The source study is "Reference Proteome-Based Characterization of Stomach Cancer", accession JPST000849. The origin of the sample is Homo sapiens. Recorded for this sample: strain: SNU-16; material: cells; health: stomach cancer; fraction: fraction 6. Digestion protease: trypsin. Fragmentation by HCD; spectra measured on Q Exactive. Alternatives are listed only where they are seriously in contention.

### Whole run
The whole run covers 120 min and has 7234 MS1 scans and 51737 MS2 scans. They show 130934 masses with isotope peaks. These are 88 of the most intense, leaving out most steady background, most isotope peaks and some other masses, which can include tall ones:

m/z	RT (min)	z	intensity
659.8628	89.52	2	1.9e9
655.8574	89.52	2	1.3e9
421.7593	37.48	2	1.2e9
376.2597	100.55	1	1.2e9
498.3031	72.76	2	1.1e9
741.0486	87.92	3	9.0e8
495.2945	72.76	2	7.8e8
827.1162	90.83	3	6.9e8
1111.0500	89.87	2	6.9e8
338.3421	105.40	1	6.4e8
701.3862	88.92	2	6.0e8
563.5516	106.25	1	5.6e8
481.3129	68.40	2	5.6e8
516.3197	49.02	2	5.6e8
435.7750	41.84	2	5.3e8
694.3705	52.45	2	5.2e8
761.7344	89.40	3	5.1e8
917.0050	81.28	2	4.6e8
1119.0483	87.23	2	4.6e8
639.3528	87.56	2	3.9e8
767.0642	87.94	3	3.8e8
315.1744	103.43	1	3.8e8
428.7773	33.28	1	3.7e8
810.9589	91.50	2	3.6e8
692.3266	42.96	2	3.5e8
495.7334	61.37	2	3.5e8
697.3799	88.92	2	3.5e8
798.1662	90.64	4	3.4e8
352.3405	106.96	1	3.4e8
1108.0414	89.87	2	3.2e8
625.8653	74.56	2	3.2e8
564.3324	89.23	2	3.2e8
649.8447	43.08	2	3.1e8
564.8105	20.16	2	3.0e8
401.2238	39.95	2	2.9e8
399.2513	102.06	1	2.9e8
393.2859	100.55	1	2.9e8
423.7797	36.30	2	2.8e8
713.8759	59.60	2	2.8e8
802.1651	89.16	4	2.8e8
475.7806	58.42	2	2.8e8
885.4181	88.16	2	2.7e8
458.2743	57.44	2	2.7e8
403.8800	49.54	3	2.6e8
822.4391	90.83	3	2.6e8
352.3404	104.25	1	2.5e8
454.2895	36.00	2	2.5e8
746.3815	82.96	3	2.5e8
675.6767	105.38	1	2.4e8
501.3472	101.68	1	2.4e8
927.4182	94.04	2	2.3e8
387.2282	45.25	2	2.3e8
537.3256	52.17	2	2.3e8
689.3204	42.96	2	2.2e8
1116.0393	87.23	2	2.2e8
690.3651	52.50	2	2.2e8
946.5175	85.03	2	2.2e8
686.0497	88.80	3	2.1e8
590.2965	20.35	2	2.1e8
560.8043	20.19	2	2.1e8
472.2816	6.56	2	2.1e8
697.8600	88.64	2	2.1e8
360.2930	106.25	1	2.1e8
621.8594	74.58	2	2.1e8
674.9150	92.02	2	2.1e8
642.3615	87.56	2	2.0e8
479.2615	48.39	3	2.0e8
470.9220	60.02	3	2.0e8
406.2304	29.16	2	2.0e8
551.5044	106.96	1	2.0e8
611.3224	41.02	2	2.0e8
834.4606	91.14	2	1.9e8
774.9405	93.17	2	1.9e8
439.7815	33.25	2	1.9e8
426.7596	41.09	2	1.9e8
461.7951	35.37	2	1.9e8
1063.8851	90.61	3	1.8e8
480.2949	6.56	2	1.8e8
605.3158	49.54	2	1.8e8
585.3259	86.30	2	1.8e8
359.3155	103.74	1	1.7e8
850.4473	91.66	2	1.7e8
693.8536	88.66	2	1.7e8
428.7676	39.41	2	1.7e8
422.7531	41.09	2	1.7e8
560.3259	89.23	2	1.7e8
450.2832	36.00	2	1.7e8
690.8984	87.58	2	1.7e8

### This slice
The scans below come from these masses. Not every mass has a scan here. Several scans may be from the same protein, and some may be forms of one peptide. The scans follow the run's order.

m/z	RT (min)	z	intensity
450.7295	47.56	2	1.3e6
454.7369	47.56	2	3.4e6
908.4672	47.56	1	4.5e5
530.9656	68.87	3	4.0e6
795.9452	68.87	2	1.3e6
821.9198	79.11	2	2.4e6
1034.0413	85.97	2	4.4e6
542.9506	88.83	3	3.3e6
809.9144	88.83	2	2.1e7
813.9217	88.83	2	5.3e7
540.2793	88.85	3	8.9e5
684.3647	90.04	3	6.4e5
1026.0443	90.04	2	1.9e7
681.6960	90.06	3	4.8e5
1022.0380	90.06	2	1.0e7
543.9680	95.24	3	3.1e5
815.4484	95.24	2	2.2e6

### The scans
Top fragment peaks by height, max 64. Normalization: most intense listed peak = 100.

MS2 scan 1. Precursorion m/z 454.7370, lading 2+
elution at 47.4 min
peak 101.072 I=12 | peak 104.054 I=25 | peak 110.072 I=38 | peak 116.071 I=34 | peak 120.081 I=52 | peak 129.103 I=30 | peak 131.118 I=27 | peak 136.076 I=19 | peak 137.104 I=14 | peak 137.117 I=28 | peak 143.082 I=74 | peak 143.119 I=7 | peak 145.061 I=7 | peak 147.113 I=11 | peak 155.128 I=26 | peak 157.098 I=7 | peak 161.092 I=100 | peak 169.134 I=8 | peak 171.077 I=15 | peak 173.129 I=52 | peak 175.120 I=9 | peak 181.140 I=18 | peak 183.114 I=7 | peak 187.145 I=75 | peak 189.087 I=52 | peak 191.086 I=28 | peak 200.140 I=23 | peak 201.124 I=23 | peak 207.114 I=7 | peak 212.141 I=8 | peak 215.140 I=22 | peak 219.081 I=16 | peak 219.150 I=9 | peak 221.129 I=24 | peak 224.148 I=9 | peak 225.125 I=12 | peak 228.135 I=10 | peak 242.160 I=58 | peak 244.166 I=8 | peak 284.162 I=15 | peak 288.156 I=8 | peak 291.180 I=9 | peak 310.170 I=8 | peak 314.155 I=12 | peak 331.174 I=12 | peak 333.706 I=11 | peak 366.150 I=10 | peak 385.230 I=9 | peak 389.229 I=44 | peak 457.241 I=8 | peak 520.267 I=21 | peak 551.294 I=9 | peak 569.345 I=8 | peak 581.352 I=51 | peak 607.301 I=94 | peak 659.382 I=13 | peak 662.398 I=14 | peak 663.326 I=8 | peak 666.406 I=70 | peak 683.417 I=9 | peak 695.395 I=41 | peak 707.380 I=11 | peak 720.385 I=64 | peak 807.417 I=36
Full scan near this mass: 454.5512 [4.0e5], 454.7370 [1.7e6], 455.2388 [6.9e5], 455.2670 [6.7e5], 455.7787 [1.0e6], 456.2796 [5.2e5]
Assigned peaks: 155.128 y1 +K[+8.0142]; 242.160 y2 +S; 389.229 y3 +F; 520.267 y4 +M; 607.301 y5 +S; 720.385 y6 +L; 807.417 y7 +S; 189.087 b2 +TS; 137.117 y1-H2O; 224.148 y2-H2O; 171.077 b2-H2O; 284.162 b3-H2O; 161.092 a2; 288.156 SLS internal; 366.150 SMF internal; 104.054 M immonium; 120.081 F immonium
Proposed peptides:
#1 TSLSMFSK[+8.0142] (prob. 99%)
Source protein: Sorting nexin-2 (SNX2, O60749)

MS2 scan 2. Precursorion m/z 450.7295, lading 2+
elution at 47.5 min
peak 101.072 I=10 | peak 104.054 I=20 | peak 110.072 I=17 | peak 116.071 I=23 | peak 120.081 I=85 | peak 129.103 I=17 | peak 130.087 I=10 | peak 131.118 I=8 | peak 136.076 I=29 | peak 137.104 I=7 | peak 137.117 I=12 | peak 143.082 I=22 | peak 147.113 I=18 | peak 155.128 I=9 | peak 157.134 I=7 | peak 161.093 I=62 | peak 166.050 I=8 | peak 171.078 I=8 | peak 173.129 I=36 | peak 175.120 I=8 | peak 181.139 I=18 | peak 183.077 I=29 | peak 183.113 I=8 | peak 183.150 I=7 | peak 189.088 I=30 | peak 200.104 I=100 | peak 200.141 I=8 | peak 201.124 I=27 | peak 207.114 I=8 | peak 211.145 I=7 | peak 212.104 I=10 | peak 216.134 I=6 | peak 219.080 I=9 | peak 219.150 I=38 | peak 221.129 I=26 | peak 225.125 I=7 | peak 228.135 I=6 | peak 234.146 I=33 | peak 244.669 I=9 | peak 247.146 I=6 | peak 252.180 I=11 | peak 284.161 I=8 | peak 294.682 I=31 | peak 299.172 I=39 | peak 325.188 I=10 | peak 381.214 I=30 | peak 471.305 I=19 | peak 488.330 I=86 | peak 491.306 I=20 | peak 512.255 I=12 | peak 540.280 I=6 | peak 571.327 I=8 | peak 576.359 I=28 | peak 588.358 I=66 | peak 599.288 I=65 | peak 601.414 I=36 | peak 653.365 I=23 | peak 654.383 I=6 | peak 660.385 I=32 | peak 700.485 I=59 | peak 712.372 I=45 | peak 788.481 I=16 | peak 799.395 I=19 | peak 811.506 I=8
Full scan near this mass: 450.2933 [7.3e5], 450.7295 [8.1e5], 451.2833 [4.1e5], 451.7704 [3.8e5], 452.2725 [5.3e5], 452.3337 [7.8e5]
Compared with scan 1, the neutral mass is about 8.02 Da lighter. Shared peaks include that scan's b2. Shifted by that mass: scan 1's y1 to 147.113, y2 to 234.146, y3 to 381.214, y4 to 512.255, y5 to 599.288.
Assigned peaks: 147.113 y1 +K; 234.146 y2 +S; 381.214 y3 +F; 512.255 y4 +M; 599.288 y5 +S; 712.372 y6 +L; 189.088 b2 +TS; 129.103 y1-H2O; 130.087 y1-NH3; 216.134 y2-H2O; 171.078 b2-H2O; 284.161 b3-H2O; 161.093 a2; 104.054 M immonium; 120.081 F immonium
Proposed peptides:
#1 TSLSMFSK (prob. 99%)
Source protein: Sorting nexin-2 (SNX2, O60749)

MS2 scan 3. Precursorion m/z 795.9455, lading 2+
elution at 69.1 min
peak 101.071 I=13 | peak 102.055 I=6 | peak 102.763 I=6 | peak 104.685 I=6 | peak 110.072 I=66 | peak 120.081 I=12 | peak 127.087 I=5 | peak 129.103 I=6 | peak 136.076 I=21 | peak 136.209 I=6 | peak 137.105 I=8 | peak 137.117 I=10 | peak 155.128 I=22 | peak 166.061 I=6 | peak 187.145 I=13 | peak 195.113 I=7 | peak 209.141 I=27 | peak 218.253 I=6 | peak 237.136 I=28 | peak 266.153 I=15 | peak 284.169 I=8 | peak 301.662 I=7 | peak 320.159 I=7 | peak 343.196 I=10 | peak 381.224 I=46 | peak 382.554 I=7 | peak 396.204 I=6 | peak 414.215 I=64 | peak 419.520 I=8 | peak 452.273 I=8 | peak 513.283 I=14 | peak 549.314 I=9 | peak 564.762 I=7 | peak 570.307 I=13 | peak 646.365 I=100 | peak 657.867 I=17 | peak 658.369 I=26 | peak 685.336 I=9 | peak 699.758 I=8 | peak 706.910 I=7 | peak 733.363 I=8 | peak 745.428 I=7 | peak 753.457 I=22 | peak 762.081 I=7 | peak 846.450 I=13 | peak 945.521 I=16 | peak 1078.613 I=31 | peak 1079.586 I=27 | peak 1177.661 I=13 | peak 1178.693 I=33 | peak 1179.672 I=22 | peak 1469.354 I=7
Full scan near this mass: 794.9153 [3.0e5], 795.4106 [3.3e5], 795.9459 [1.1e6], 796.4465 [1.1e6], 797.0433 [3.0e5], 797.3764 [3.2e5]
Assigned peaks: 155.128 y1 +K[+8.0142]; 284.169 y2 +E; 381.224 y3 +P; 549.314 y5 +PA; 646.365 y6 +P; 745.428 y7 +V; 1078.613 y10 +GYI; 1177.661 y11 +V; 657.867 y12²⁺ +H; 414.215 b3 +YLH; 513.283 b4 +V; 570.307 b5 +G; 733.363 b6 +Y; 846.450 b7 +I; 945.521 b8 +V; 137.117 y1-H2O; 396.204 b3-H2O; 195.113 PP internal; 209.141 HV-CO internal; 237.136 HV internal; 266.153 PPA internal; 320.159 VGY internal; 102.055 E immonium; 110.072 H immonium; 136.076 Y immonium; 658.369 y12²⁺ isotope
Proposed peptides:
#1 YLHVGYIVPPAPEK[+8.0142] (prob. 99%)
Source protein: Sorting nexin-2 (SNX2, O60749)

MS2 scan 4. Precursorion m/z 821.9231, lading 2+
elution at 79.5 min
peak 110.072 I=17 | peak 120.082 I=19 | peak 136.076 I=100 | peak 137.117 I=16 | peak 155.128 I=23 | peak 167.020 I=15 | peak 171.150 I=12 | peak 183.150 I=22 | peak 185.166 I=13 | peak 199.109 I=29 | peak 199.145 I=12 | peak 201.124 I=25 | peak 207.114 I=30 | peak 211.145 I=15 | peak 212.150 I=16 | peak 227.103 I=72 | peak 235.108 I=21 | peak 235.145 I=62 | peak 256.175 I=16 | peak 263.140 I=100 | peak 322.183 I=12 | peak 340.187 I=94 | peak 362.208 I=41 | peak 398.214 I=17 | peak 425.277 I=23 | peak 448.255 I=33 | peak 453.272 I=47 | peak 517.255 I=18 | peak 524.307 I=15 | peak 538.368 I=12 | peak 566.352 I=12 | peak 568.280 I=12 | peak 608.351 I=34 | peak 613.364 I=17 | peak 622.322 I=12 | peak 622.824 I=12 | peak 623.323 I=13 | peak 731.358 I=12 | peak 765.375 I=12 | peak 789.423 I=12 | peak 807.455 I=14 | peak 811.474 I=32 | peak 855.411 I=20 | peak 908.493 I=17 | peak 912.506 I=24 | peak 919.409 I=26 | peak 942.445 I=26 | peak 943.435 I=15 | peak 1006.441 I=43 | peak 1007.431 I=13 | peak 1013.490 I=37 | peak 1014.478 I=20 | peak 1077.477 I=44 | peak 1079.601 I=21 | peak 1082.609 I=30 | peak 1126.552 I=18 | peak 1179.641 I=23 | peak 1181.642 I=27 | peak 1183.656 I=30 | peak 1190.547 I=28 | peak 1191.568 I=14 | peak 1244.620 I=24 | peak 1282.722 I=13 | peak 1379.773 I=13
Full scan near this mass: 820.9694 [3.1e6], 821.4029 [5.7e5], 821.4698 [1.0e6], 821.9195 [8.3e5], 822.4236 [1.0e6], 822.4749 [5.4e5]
Assigned peaks: 155.128 y1 +K[+8.0142]; 256.175 y2 +T; 517.255 y4 +NM[+15.9949]; 731.358 y6 +VD; 919.409 y8 +GM; 1006.441 y9 +S; 1077.477 y10 +A; 1190.547 y11 +L; 765.375 y14²⁺ +PEL; 211.145 b2 +IP; 340.187 b3 +E; 453.272 b4 +L; 566.352 b5 +L; 137.117 y1-H2O; 568.280 y5-CH4SO; 855.411 y8-CH4SO; 942.445 y9-CH4SO; 183.150 a2; 425.277 a4; 524.307 PELLA internal
Proposed peptides:
#1 IPELLASGMVDNM[+15.9949]TK[+8.0142] (prob. 98%)
Source protein: Leukocyte elastase inhibitor (SERPINB1, P30740)

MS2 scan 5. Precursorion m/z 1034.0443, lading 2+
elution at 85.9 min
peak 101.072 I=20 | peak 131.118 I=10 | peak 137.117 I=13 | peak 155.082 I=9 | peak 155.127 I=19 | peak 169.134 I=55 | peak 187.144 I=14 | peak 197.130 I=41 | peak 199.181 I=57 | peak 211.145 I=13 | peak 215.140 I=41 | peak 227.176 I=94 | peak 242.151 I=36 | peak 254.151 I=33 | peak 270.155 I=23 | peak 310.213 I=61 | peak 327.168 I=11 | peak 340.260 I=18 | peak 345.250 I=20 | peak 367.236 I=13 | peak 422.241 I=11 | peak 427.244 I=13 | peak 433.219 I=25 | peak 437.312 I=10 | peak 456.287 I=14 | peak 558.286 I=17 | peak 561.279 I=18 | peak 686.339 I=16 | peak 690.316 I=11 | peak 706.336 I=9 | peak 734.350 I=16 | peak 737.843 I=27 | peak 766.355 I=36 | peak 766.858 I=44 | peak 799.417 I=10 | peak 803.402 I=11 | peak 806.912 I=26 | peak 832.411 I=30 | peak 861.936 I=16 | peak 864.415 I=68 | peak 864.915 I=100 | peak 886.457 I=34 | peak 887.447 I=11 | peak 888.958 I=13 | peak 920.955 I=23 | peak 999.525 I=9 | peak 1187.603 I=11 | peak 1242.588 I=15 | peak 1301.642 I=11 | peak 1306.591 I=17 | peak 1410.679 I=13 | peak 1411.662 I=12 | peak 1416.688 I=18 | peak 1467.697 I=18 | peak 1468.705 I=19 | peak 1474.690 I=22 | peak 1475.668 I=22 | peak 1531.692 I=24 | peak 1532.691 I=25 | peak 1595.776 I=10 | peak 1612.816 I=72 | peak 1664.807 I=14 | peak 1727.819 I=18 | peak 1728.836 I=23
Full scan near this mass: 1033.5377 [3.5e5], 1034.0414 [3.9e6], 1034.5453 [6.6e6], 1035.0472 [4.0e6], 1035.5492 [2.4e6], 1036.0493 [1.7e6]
Assigned peaks: 155.127 y1 +K[+8.0142]; 270.155 y2 +D; 433.219 y3 +Y; 561.279 y4 +Q; 690.316 y5 +E; 803.402 y6 +L; 1306.591 y11; 1474.690 y13 +PA; 737.843 y13²⁺; 1531.692 y14 +G; 766.355 y14²⁺; 1727.819 y16 +PV; 864.415 y16²⁺; 920.955 y17²⁺ +L; 227.176 b2 +LI; 340.260 b3 +L; 437.312 b4 +P; 137.117 y1-H2O; 1242.588 y11-CH4SO; 1410.679 y13-CH4SO; 1467.697 y14-CH4SO; 734.350 y14-CH4SO²⁺; 832.411 y16-CH4SO²⁺; 888.958 y17-CH4SO²⁺; 199.181 a2; 254.151 PVG internal; 310.213 LPV internal; 367.236 LPVG internal; 422.241 PVGPA internal; 101.072 Q immonium; 766.858 y14²⁺ isotope; 864.915 y16²⁺ isotope; 1468.705 y14-CH4SO isotope; 1532.691 y14 isotope; 1728.836 y16 isotope
Proposed peptides:
#1 LILPVGPAGGNQM[+15.9949]LEQYDK[+8.0142] (prob. 99%)
Source protein: Protein-L-isoaspartate(D-aspartate) O-methyltransferase (PCMT1, P22061)

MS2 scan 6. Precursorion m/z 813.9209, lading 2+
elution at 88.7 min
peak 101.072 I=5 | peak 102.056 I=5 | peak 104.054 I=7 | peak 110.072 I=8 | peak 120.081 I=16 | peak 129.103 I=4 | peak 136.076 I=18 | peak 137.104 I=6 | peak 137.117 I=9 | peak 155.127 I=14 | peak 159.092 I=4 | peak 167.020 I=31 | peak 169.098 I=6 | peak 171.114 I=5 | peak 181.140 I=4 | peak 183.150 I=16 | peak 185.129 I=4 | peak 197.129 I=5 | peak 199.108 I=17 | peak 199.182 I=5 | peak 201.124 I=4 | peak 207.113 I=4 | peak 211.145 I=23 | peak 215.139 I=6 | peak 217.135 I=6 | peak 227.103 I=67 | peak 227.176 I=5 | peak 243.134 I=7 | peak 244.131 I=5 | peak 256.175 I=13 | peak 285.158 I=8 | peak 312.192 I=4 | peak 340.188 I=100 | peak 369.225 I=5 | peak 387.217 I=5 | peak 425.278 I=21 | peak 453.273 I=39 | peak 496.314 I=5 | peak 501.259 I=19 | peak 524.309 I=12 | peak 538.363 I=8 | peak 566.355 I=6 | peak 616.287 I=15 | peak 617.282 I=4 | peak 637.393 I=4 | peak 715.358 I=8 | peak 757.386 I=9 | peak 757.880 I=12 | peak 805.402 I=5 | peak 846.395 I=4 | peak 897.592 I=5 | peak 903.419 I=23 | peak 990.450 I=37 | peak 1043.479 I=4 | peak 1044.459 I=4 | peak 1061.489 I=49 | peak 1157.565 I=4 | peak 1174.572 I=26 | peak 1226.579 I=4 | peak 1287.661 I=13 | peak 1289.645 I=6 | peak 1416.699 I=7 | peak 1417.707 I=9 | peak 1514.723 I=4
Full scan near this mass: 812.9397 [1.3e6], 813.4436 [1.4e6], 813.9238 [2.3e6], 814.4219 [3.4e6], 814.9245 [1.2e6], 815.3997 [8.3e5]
Against scan 4, the neutral mass is about 16.00 Da lighter. Shared peaks include scan 4's b2, b3, b4, b5, y1 and y2. Moved by the same mass: that scan's y4 to 501.259, y6 to 715.358, y8 to 903.419, y9 to 990.450, y10 to 1061.489.
Assigned peaks: 155.127 y1 +K[+8.0142]; 256.175 y2 +T; 387.217 y3 +M; 501.259 y4 +N; 616.287 y5 +D; 715.358 y6 +V; 846.395 y7 +M; 903.419 y8 +G; 990.450 y9 +S; 1061.489 y10 +A; 1174.572 y11 +L; 1287.661 y12 +L; 1416.699 y13 +E; 757.386 y14²⁺ +P; 211.145 b2 +IP; 340.188 b3 +E; 453.273 b4 +L; 566.355 b5 +L; 637.393 b6 +A; 137.117 y1-H2O; 1043.479 y10-H2O; 1044.459 y10-NH3; 183.150 a2; 312.192 a3; 425.278 a4; 538.363 a5; 805.402 precursor-NH3²⁺; 185.129 LA internal; 199.108 PE-CO internal; 199.182 LL-CO internal; 215.139 EL-CO internal; 227.103 PE internal; 227.176 LL internal; 243.134 EL internal; 524.309 PELLA internal; 102.056 E immonium; 104.054 M immonium; 1417.707 y13 isotope
Proposed peptides:
#1 IPELLASGMVDNMTK[+8.0142] (prob. 99%)
Source protein: Leukocyte elastase inhibitor (SERPINB1, P30740)

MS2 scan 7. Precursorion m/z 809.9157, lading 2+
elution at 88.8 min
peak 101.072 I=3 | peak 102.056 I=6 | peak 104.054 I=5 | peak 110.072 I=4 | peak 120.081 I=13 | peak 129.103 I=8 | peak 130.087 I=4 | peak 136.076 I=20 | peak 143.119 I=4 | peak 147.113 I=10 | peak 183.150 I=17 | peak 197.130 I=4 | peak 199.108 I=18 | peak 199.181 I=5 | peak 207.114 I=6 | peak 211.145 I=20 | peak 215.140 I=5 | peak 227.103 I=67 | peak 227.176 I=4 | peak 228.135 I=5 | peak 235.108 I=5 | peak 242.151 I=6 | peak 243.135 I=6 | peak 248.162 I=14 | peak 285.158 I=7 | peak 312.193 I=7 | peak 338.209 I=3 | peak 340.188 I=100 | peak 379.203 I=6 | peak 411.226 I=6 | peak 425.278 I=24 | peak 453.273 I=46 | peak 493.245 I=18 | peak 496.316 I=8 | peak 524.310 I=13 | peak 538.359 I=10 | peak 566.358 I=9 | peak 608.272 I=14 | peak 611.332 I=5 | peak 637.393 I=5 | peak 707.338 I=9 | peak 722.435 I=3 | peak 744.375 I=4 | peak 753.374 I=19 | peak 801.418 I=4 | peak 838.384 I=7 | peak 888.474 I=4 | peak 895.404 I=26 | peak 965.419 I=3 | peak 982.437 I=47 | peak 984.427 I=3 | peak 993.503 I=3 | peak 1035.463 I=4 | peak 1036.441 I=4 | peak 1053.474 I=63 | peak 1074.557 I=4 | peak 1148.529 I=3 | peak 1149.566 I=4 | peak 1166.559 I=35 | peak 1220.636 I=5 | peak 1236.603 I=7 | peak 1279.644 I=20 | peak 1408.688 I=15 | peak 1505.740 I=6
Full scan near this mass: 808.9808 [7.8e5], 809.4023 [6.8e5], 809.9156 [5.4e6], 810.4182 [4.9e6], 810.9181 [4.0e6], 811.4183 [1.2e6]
Against scan 6, the neutral mass is about 8.01 Da lighter. Shared peaks include scan 6's b2, b3, b4, b5 and b6. Moved by the same mass: scan 6's y1 to 147.113, y2 to 248.162, y3 to 379.203, y4 to 493.245, y5 to 608.272.
Assigned peaks: 147.113 y1 +K; 248.162 y2 +T; 379.203 y3 +M; 493.245 y4 +N; 608.272 y5 +D; 707.338 y6 +V; 838.384 y7 +M; 895.404 y8 +G; 982.437 y9 +S; 1053.474 y10 +A; 1166.559 y11 +L; 1279.644 y12 +L; 1408.688 y13 +E; 1505.740 y14 +P; 753.374 y14²⁺; 211.145 b2 +IP; 340.188 b3 +E; 453.273 b4 +L; 566.358 b5 +L; 637.393 b6 +A; 129.103 y1-H2O; 130.087 y1-NH3; 965.419 y9-NH3; 1035.463 y10-H2O; 1036.441 y10-NH3; 744.375 y14-H2O²⁺; 183.150 a2; 312.193 a3; 425.278 a4; 538.359 a5; 199.108 PE-CO internal; 199.181 LL-CO internal; 215.140 EL-CO internal; 227.103 PE internal; 227.176 LL internal; 243.135 EL internal; 524.310 PELLA internal; 102.056 E immonium; 104.054 M immonium
Proposed peptides:
#1 IPELLASGMVDNMTK (prob. 99%)
Source protein: Leukocyte elastase inhibitor (SERPINB1, P30740)

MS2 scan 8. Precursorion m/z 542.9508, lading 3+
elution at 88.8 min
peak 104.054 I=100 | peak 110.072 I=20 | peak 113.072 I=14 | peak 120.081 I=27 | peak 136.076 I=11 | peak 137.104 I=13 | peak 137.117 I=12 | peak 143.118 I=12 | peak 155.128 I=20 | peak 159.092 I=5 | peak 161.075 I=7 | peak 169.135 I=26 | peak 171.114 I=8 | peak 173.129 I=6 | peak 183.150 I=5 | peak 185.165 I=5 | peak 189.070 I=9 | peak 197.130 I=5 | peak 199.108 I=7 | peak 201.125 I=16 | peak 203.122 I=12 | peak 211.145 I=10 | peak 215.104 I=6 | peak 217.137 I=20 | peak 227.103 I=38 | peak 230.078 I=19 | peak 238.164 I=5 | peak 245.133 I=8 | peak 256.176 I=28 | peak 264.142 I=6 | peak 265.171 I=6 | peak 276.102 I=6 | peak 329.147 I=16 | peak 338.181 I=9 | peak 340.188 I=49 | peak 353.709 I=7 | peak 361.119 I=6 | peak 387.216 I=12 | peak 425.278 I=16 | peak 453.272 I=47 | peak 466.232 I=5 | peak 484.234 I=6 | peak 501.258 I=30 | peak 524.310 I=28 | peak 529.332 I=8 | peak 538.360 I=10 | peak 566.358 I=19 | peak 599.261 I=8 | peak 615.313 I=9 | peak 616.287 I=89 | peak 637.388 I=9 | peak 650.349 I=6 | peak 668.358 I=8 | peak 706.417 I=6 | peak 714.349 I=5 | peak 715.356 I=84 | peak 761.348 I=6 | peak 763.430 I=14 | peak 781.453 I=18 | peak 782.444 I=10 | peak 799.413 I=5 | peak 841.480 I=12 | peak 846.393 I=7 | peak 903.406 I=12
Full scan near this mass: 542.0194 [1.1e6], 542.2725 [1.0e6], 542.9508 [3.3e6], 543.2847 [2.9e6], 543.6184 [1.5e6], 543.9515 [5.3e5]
The same neutral mass as scan 6, in a different charge state and at about the same time. Shared peaks include scan 6's b6, y1, y2, y3, y4, y5, y6 and y7.
Assigned peaks: 155.128 y1 +K[+8.0142]; 256.176 y2 +T; 387.216 y3 +M; 501.258 y4 +N; 616.287 y5 +D; 715.356 y6 +V; 846.393 y7 +M; 211.145 b2 +IP; 340.188 b3 +E; 453.272 b4 +L; 566.358 b5 +L; 637.388 b6 +A; 781.453 b8 +SG; 137.117 y1-H2O; 238.164 y2-H2O; 484.234 y4-NH3; 599.261 y5-NH3; 706.417 b7-H2O; 763.430 b8-H2O; 183.150 a2; 425.278 a4; 538.360 a5; 161.075 GM-CO internal; 189.070 GM internal; 199.108 PE-CO internal; 215.104 VD internal; 227.103 PE internal; 230.078 DN internal; 276.102 SGM internal; 329.147 VDN internal; 361.119 DNM internal; 524.310 PELLA internal; 104.054 M immonium
Proposed peptides:
#1 IPELLASGMVDNMTK[+8.0142] (prob. 99%)
Source protein: Leukocyte elastase inhibitor (SERPINB1, P30740)

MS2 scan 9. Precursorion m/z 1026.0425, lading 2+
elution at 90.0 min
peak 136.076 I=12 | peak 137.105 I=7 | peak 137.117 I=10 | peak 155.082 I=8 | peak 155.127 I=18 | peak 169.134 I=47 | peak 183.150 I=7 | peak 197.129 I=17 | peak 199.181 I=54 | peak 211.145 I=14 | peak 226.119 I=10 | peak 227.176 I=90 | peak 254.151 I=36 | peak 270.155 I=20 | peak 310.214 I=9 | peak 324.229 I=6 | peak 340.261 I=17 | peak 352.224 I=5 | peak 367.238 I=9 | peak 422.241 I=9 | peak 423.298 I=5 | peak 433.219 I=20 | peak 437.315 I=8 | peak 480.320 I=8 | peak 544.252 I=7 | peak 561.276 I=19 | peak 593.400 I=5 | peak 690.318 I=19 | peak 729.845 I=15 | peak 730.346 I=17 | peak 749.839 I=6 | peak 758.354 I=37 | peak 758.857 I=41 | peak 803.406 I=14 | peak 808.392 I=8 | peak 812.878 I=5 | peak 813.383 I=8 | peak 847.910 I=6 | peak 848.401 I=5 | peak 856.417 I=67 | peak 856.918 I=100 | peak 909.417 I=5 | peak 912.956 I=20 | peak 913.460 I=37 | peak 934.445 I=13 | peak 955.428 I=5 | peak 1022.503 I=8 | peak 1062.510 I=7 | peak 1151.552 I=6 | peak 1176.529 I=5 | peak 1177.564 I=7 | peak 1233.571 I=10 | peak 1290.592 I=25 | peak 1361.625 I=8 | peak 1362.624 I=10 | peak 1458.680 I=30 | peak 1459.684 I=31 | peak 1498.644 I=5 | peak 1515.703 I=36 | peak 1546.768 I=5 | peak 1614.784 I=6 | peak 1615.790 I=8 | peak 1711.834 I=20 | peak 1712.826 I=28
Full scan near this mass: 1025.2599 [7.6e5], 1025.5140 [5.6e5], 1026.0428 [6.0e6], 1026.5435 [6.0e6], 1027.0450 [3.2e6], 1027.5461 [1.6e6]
Against scan 5, the neutral mass is about 16.00 Da lighter. Shared peaks include that scan's b3, b4, y1, y2, y3, y4, y5 and y6. Shifted by that mass, divided by the ion's charge: that scan's y11 to 1290.592, y13 to 1458.680, y13²⁺ to 729.845, y14 to 1515.703, y14²⁺ to 758.354.
Assigned peaks: 155.127 y1 +K[+8.0142]; 270.155 y2 +D; 433.219 y3 +Y; 561.276 y4 +Q; 690.318 y5 +E; 803.406 y6 +L; 934.445 y7 +M; 1062.510 y8 +Q; 1233.571 y10 +GN; 1290.592 y11 +G; 1361.625 y12 +A; 1458.680 y13 +P; 729.845 y13²⁺; 1515.703 y14 +G; 758.354 y14²⁺; 1614.784 y15 +V; 1711.834 y16 +P; 856.417 y16²⁺; 912.956 y17²⁺ +L; 227.176 b2 +LI; 340.261 b3 +L; 437.315 b4 +P; 593.400 b6 +VG; 137.117 y1-H2O; 544.252 y4-NH3; 749.839 y14-NH3²⁺; 847.910 y16-NH3²⁺; 199.181 a2; 155.082 GP internal; 169.134 PV-CO internal; 183.150 LP-CO internal; 197.129 PV internal; 211.145 LP internal; 226.119 GPA internal; 254.151 PVG internal; 310.214 LPV internal; 324.229 ILP internal; 367.238 LPVG internal; 422.241 PVGPA internal; 423.298 ILPV internal; 136.076 Y immonium; 730.346 y13²⁺ isotope; 758.857 y14²⁺ isotope; 856.918 y16²⁺ isotope; 913.460 y17²⁺ isotope; 1362.624 y12 isotope; 1459.684 y13 isotope; 1615.790 y15 isotope; 1712.826 y16 isotope
Proposed peptides:
#1 LILPVGPAGGNQMLEQYDK[+8.0142] (prob. 99%)
Source protein: Protein-L-isoaspartate(D-aspartate) O-methyltransferase (PCMT1, P22061)

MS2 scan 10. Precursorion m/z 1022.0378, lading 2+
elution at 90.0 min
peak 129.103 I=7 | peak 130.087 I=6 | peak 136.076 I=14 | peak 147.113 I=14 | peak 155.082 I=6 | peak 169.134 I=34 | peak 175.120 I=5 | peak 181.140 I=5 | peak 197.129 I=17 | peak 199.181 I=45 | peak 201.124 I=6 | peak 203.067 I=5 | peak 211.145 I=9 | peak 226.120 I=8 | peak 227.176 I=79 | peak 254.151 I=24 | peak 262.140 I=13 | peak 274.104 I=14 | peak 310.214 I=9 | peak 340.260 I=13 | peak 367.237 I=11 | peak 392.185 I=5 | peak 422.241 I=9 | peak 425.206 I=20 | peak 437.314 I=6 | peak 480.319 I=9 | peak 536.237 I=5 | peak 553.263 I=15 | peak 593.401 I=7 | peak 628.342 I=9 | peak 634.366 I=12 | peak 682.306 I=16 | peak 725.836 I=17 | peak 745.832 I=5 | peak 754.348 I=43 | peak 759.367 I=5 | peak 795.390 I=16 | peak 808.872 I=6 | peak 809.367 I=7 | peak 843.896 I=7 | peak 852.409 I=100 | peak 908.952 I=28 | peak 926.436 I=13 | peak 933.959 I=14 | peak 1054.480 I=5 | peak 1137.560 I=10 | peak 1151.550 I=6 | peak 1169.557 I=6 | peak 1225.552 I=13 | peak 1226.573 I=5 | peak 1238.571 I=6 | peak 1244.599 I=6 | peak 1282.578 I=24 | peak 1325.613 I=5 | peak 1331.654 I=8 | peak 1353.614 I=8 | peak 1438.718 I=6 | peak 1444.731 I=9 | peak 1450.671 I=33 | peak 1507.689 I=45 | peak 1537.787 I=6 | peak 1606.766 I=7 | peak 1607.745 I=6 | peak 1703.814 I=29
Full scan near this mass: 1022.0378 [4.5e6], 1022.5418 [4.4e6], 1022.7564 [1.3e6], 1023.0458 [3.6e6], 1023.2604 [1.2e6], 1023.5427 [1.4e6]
Against scan 9, the neutral mass is about 8.01 Da lighter. Shared peaks include scan 9's b2, b3, b4 and b6. Moved by the same mass: that scan's y1 to 147.113, y2 to 262.140, y3 to 425.206, y4 to 553.263, y5 to 682.306.
Assigned peaks: 147.113 y1 +K; 262.140 y2 +D; 425.206 y3 +Y; 553.263 y4 +Q; 682.306 y5 +E; 795.390 y6 +L; 926.436 y7 +M; 1225.552 y10 +GNQ; 1282.578 y11 +G; 1353.614 y12 +A; 1450.671 y13 +P; 725.836 y13²⁺; 1507.689 y14 +G; 754.348 y14²⁺; 1606.766 y15 +V; 1703.814 y16 +P; 852.409 y16²⁺; 908.952 y17²⁺ +L; 227.176 b2 +LI; 340.260 b3 +L; 437.314 b4 +P; 593.401 b6 +VG; 129.103 y1-H2O; 130.087 y1-NH3; 536.237 y4-NH3; 745.832 y14-NH3²⁺; 843.896 y16-NH3²⁺; 199.181 a2; 155.082 GP internal; 169.134 PV-CO internal; 197.129 PV internal; 211.145 LP internal; 226.120 GPA internal; 254.151 PVG internal; 310.214 LPV internal; 367.237 LPVG internal; 422.241 PVGPA internal; 136.076 Y immonium
Proposed peptides:
#1 LILPVGPAGGNQMLEQYDK (prob. 99%)
Source protein: Protein-L-isoaspartate(D-aspartate) O-methyltransferase (PCMT1, P22061)

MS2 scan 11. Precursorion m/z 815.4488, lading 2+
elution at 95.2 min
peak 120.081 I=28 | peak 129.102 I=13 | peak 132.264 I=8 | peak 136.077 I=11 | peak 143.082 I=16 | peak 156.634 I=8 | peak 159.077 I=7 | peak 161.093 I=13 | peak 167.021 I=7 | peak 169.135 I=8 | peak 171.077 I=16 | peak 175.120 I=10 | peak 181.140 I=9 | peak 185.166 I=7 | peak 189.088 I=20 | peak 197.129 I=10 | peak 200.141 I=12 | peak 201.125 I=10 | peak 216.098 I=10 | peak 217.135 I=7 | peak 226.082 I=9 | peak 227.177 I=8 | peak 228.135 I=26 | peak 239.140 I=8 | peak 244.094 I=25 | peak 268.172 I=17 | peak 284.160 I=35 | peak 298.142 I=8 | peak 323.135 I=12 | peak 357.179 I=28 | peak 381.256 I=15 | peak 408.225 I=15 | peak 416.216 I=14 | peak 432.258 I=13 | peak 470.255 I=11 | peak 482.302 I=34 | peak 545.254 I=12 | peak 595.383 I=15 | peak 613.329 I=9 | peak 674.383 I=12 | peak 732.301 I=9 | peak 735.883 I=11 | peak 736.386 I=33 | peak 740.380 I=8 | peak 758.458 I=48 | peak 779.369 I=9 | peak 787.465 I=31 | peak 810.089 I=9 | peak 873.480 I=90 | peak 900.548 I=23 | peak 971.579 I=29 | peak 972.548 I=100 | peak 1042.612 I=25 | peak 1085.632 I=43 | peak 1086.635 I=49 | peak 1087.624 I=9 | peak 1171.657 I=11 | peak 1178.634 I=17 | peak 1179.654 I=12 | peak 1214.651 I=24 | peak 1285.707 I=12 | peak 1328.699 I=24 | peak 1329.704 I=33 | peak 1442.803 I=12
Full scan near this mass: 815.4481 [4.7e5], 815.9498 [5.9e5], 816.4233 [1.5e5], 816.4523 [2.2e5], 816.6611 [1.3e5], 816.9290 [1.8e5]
Assigned peaks: 181.140 y1 +R[+6.0201]; 268.172 y2 +S; 381.256 y3 +I; 482.302 y4 +T; 595.383 y5 +I; 758.458 y6 +Y; 873.480 y7 +D; 972.548 y8 +V; 1085.632 y9 +L; 189.088 b2 +ST; 416.216 b4 +LN; 545.254 b5 +E; 171.077 b2-H2O; 284.160 b3-H2O; 740.380 b7-NH3; 161.093 a2; 200.141 LN-CO internal; 201.125 IS internal; 216.098 NE-CO internal; 226.082 NE-H2O internal; 228.135 LN internal; 244.094 NE internal; 357.179 LNE internal; 136.077 Y immonium; 1086.635 y9 isotope
Proposed peptides:
#1 STLNELVDYITISR[+6.0201] (prob. 99%)
Source protein: Serine/threonine-protein phosphatase 2A 56 kDa regulatory subunit epsilon isoform (PPP2R5E, Q16537)

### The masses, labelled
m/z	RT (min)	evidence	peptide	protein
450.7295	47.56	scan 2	TSLSMFSK	SNX2
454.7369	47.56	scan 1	TSLSMFSK[+8.0142]	SNX2
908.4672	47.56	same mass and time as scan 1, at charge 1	TSLSMFSK[+8.0142]	SNX2
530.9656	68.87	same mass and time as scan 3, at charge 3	YLHVGYIVPPAPEK[+8.0142]	SNX2
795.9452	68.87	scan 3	YLHVGYIVPPAPEK[+8.0142]	SNX2
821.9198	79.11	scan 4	IPELLASGMVDNM[+15.9949]TK[+8.0142]	SERPINB1
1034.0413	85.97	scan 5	LILPVGPAGGNQM[+15.9949]LEQYDK[+8.0142]	PCMT1
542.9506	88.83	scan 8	IPELLASGMVDNMTK[+8.0142]	SERPINB1
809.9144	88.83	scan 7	IPELLASGMVDNMTK	SERPINB1
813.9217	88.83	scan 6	IPELLASGMVDNMTK[+8.0142]	SERPINB1
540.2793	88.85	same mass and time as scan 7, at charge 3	IPELLASGMVDNMTK	SERPINB1
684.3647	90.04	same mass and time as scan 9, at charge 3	LILPVGPAGGNQMLEQYDK[+8.0142]	PCMT1
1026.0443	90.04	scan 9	LILPVGPAGGNQMLEQYDK[+8.0142]	PCMT1
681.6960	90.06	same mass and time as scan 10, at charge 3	LILPVGPAGGNQMLEQYDK	PCMT1
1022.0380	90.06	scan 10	LILPVGPAGGNQMLEQYDK	PCMT1
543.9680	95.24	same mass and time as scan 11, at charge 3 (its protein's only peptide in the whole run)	STLNELVDYITISR[+6.0201]	PPP2R5E (rests on one peptide)
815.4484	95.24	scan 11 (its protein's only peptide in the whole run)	STLNELVDYITISR[+6.0201]	PPP2R5E (rests on one peptide)

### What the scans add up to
- Scans 1, 2 and 3: 2 peptides of Sorting nexin-2 (SNX2, O60749). These scans cover residues 168-175 and 198-211 of its 519 residues.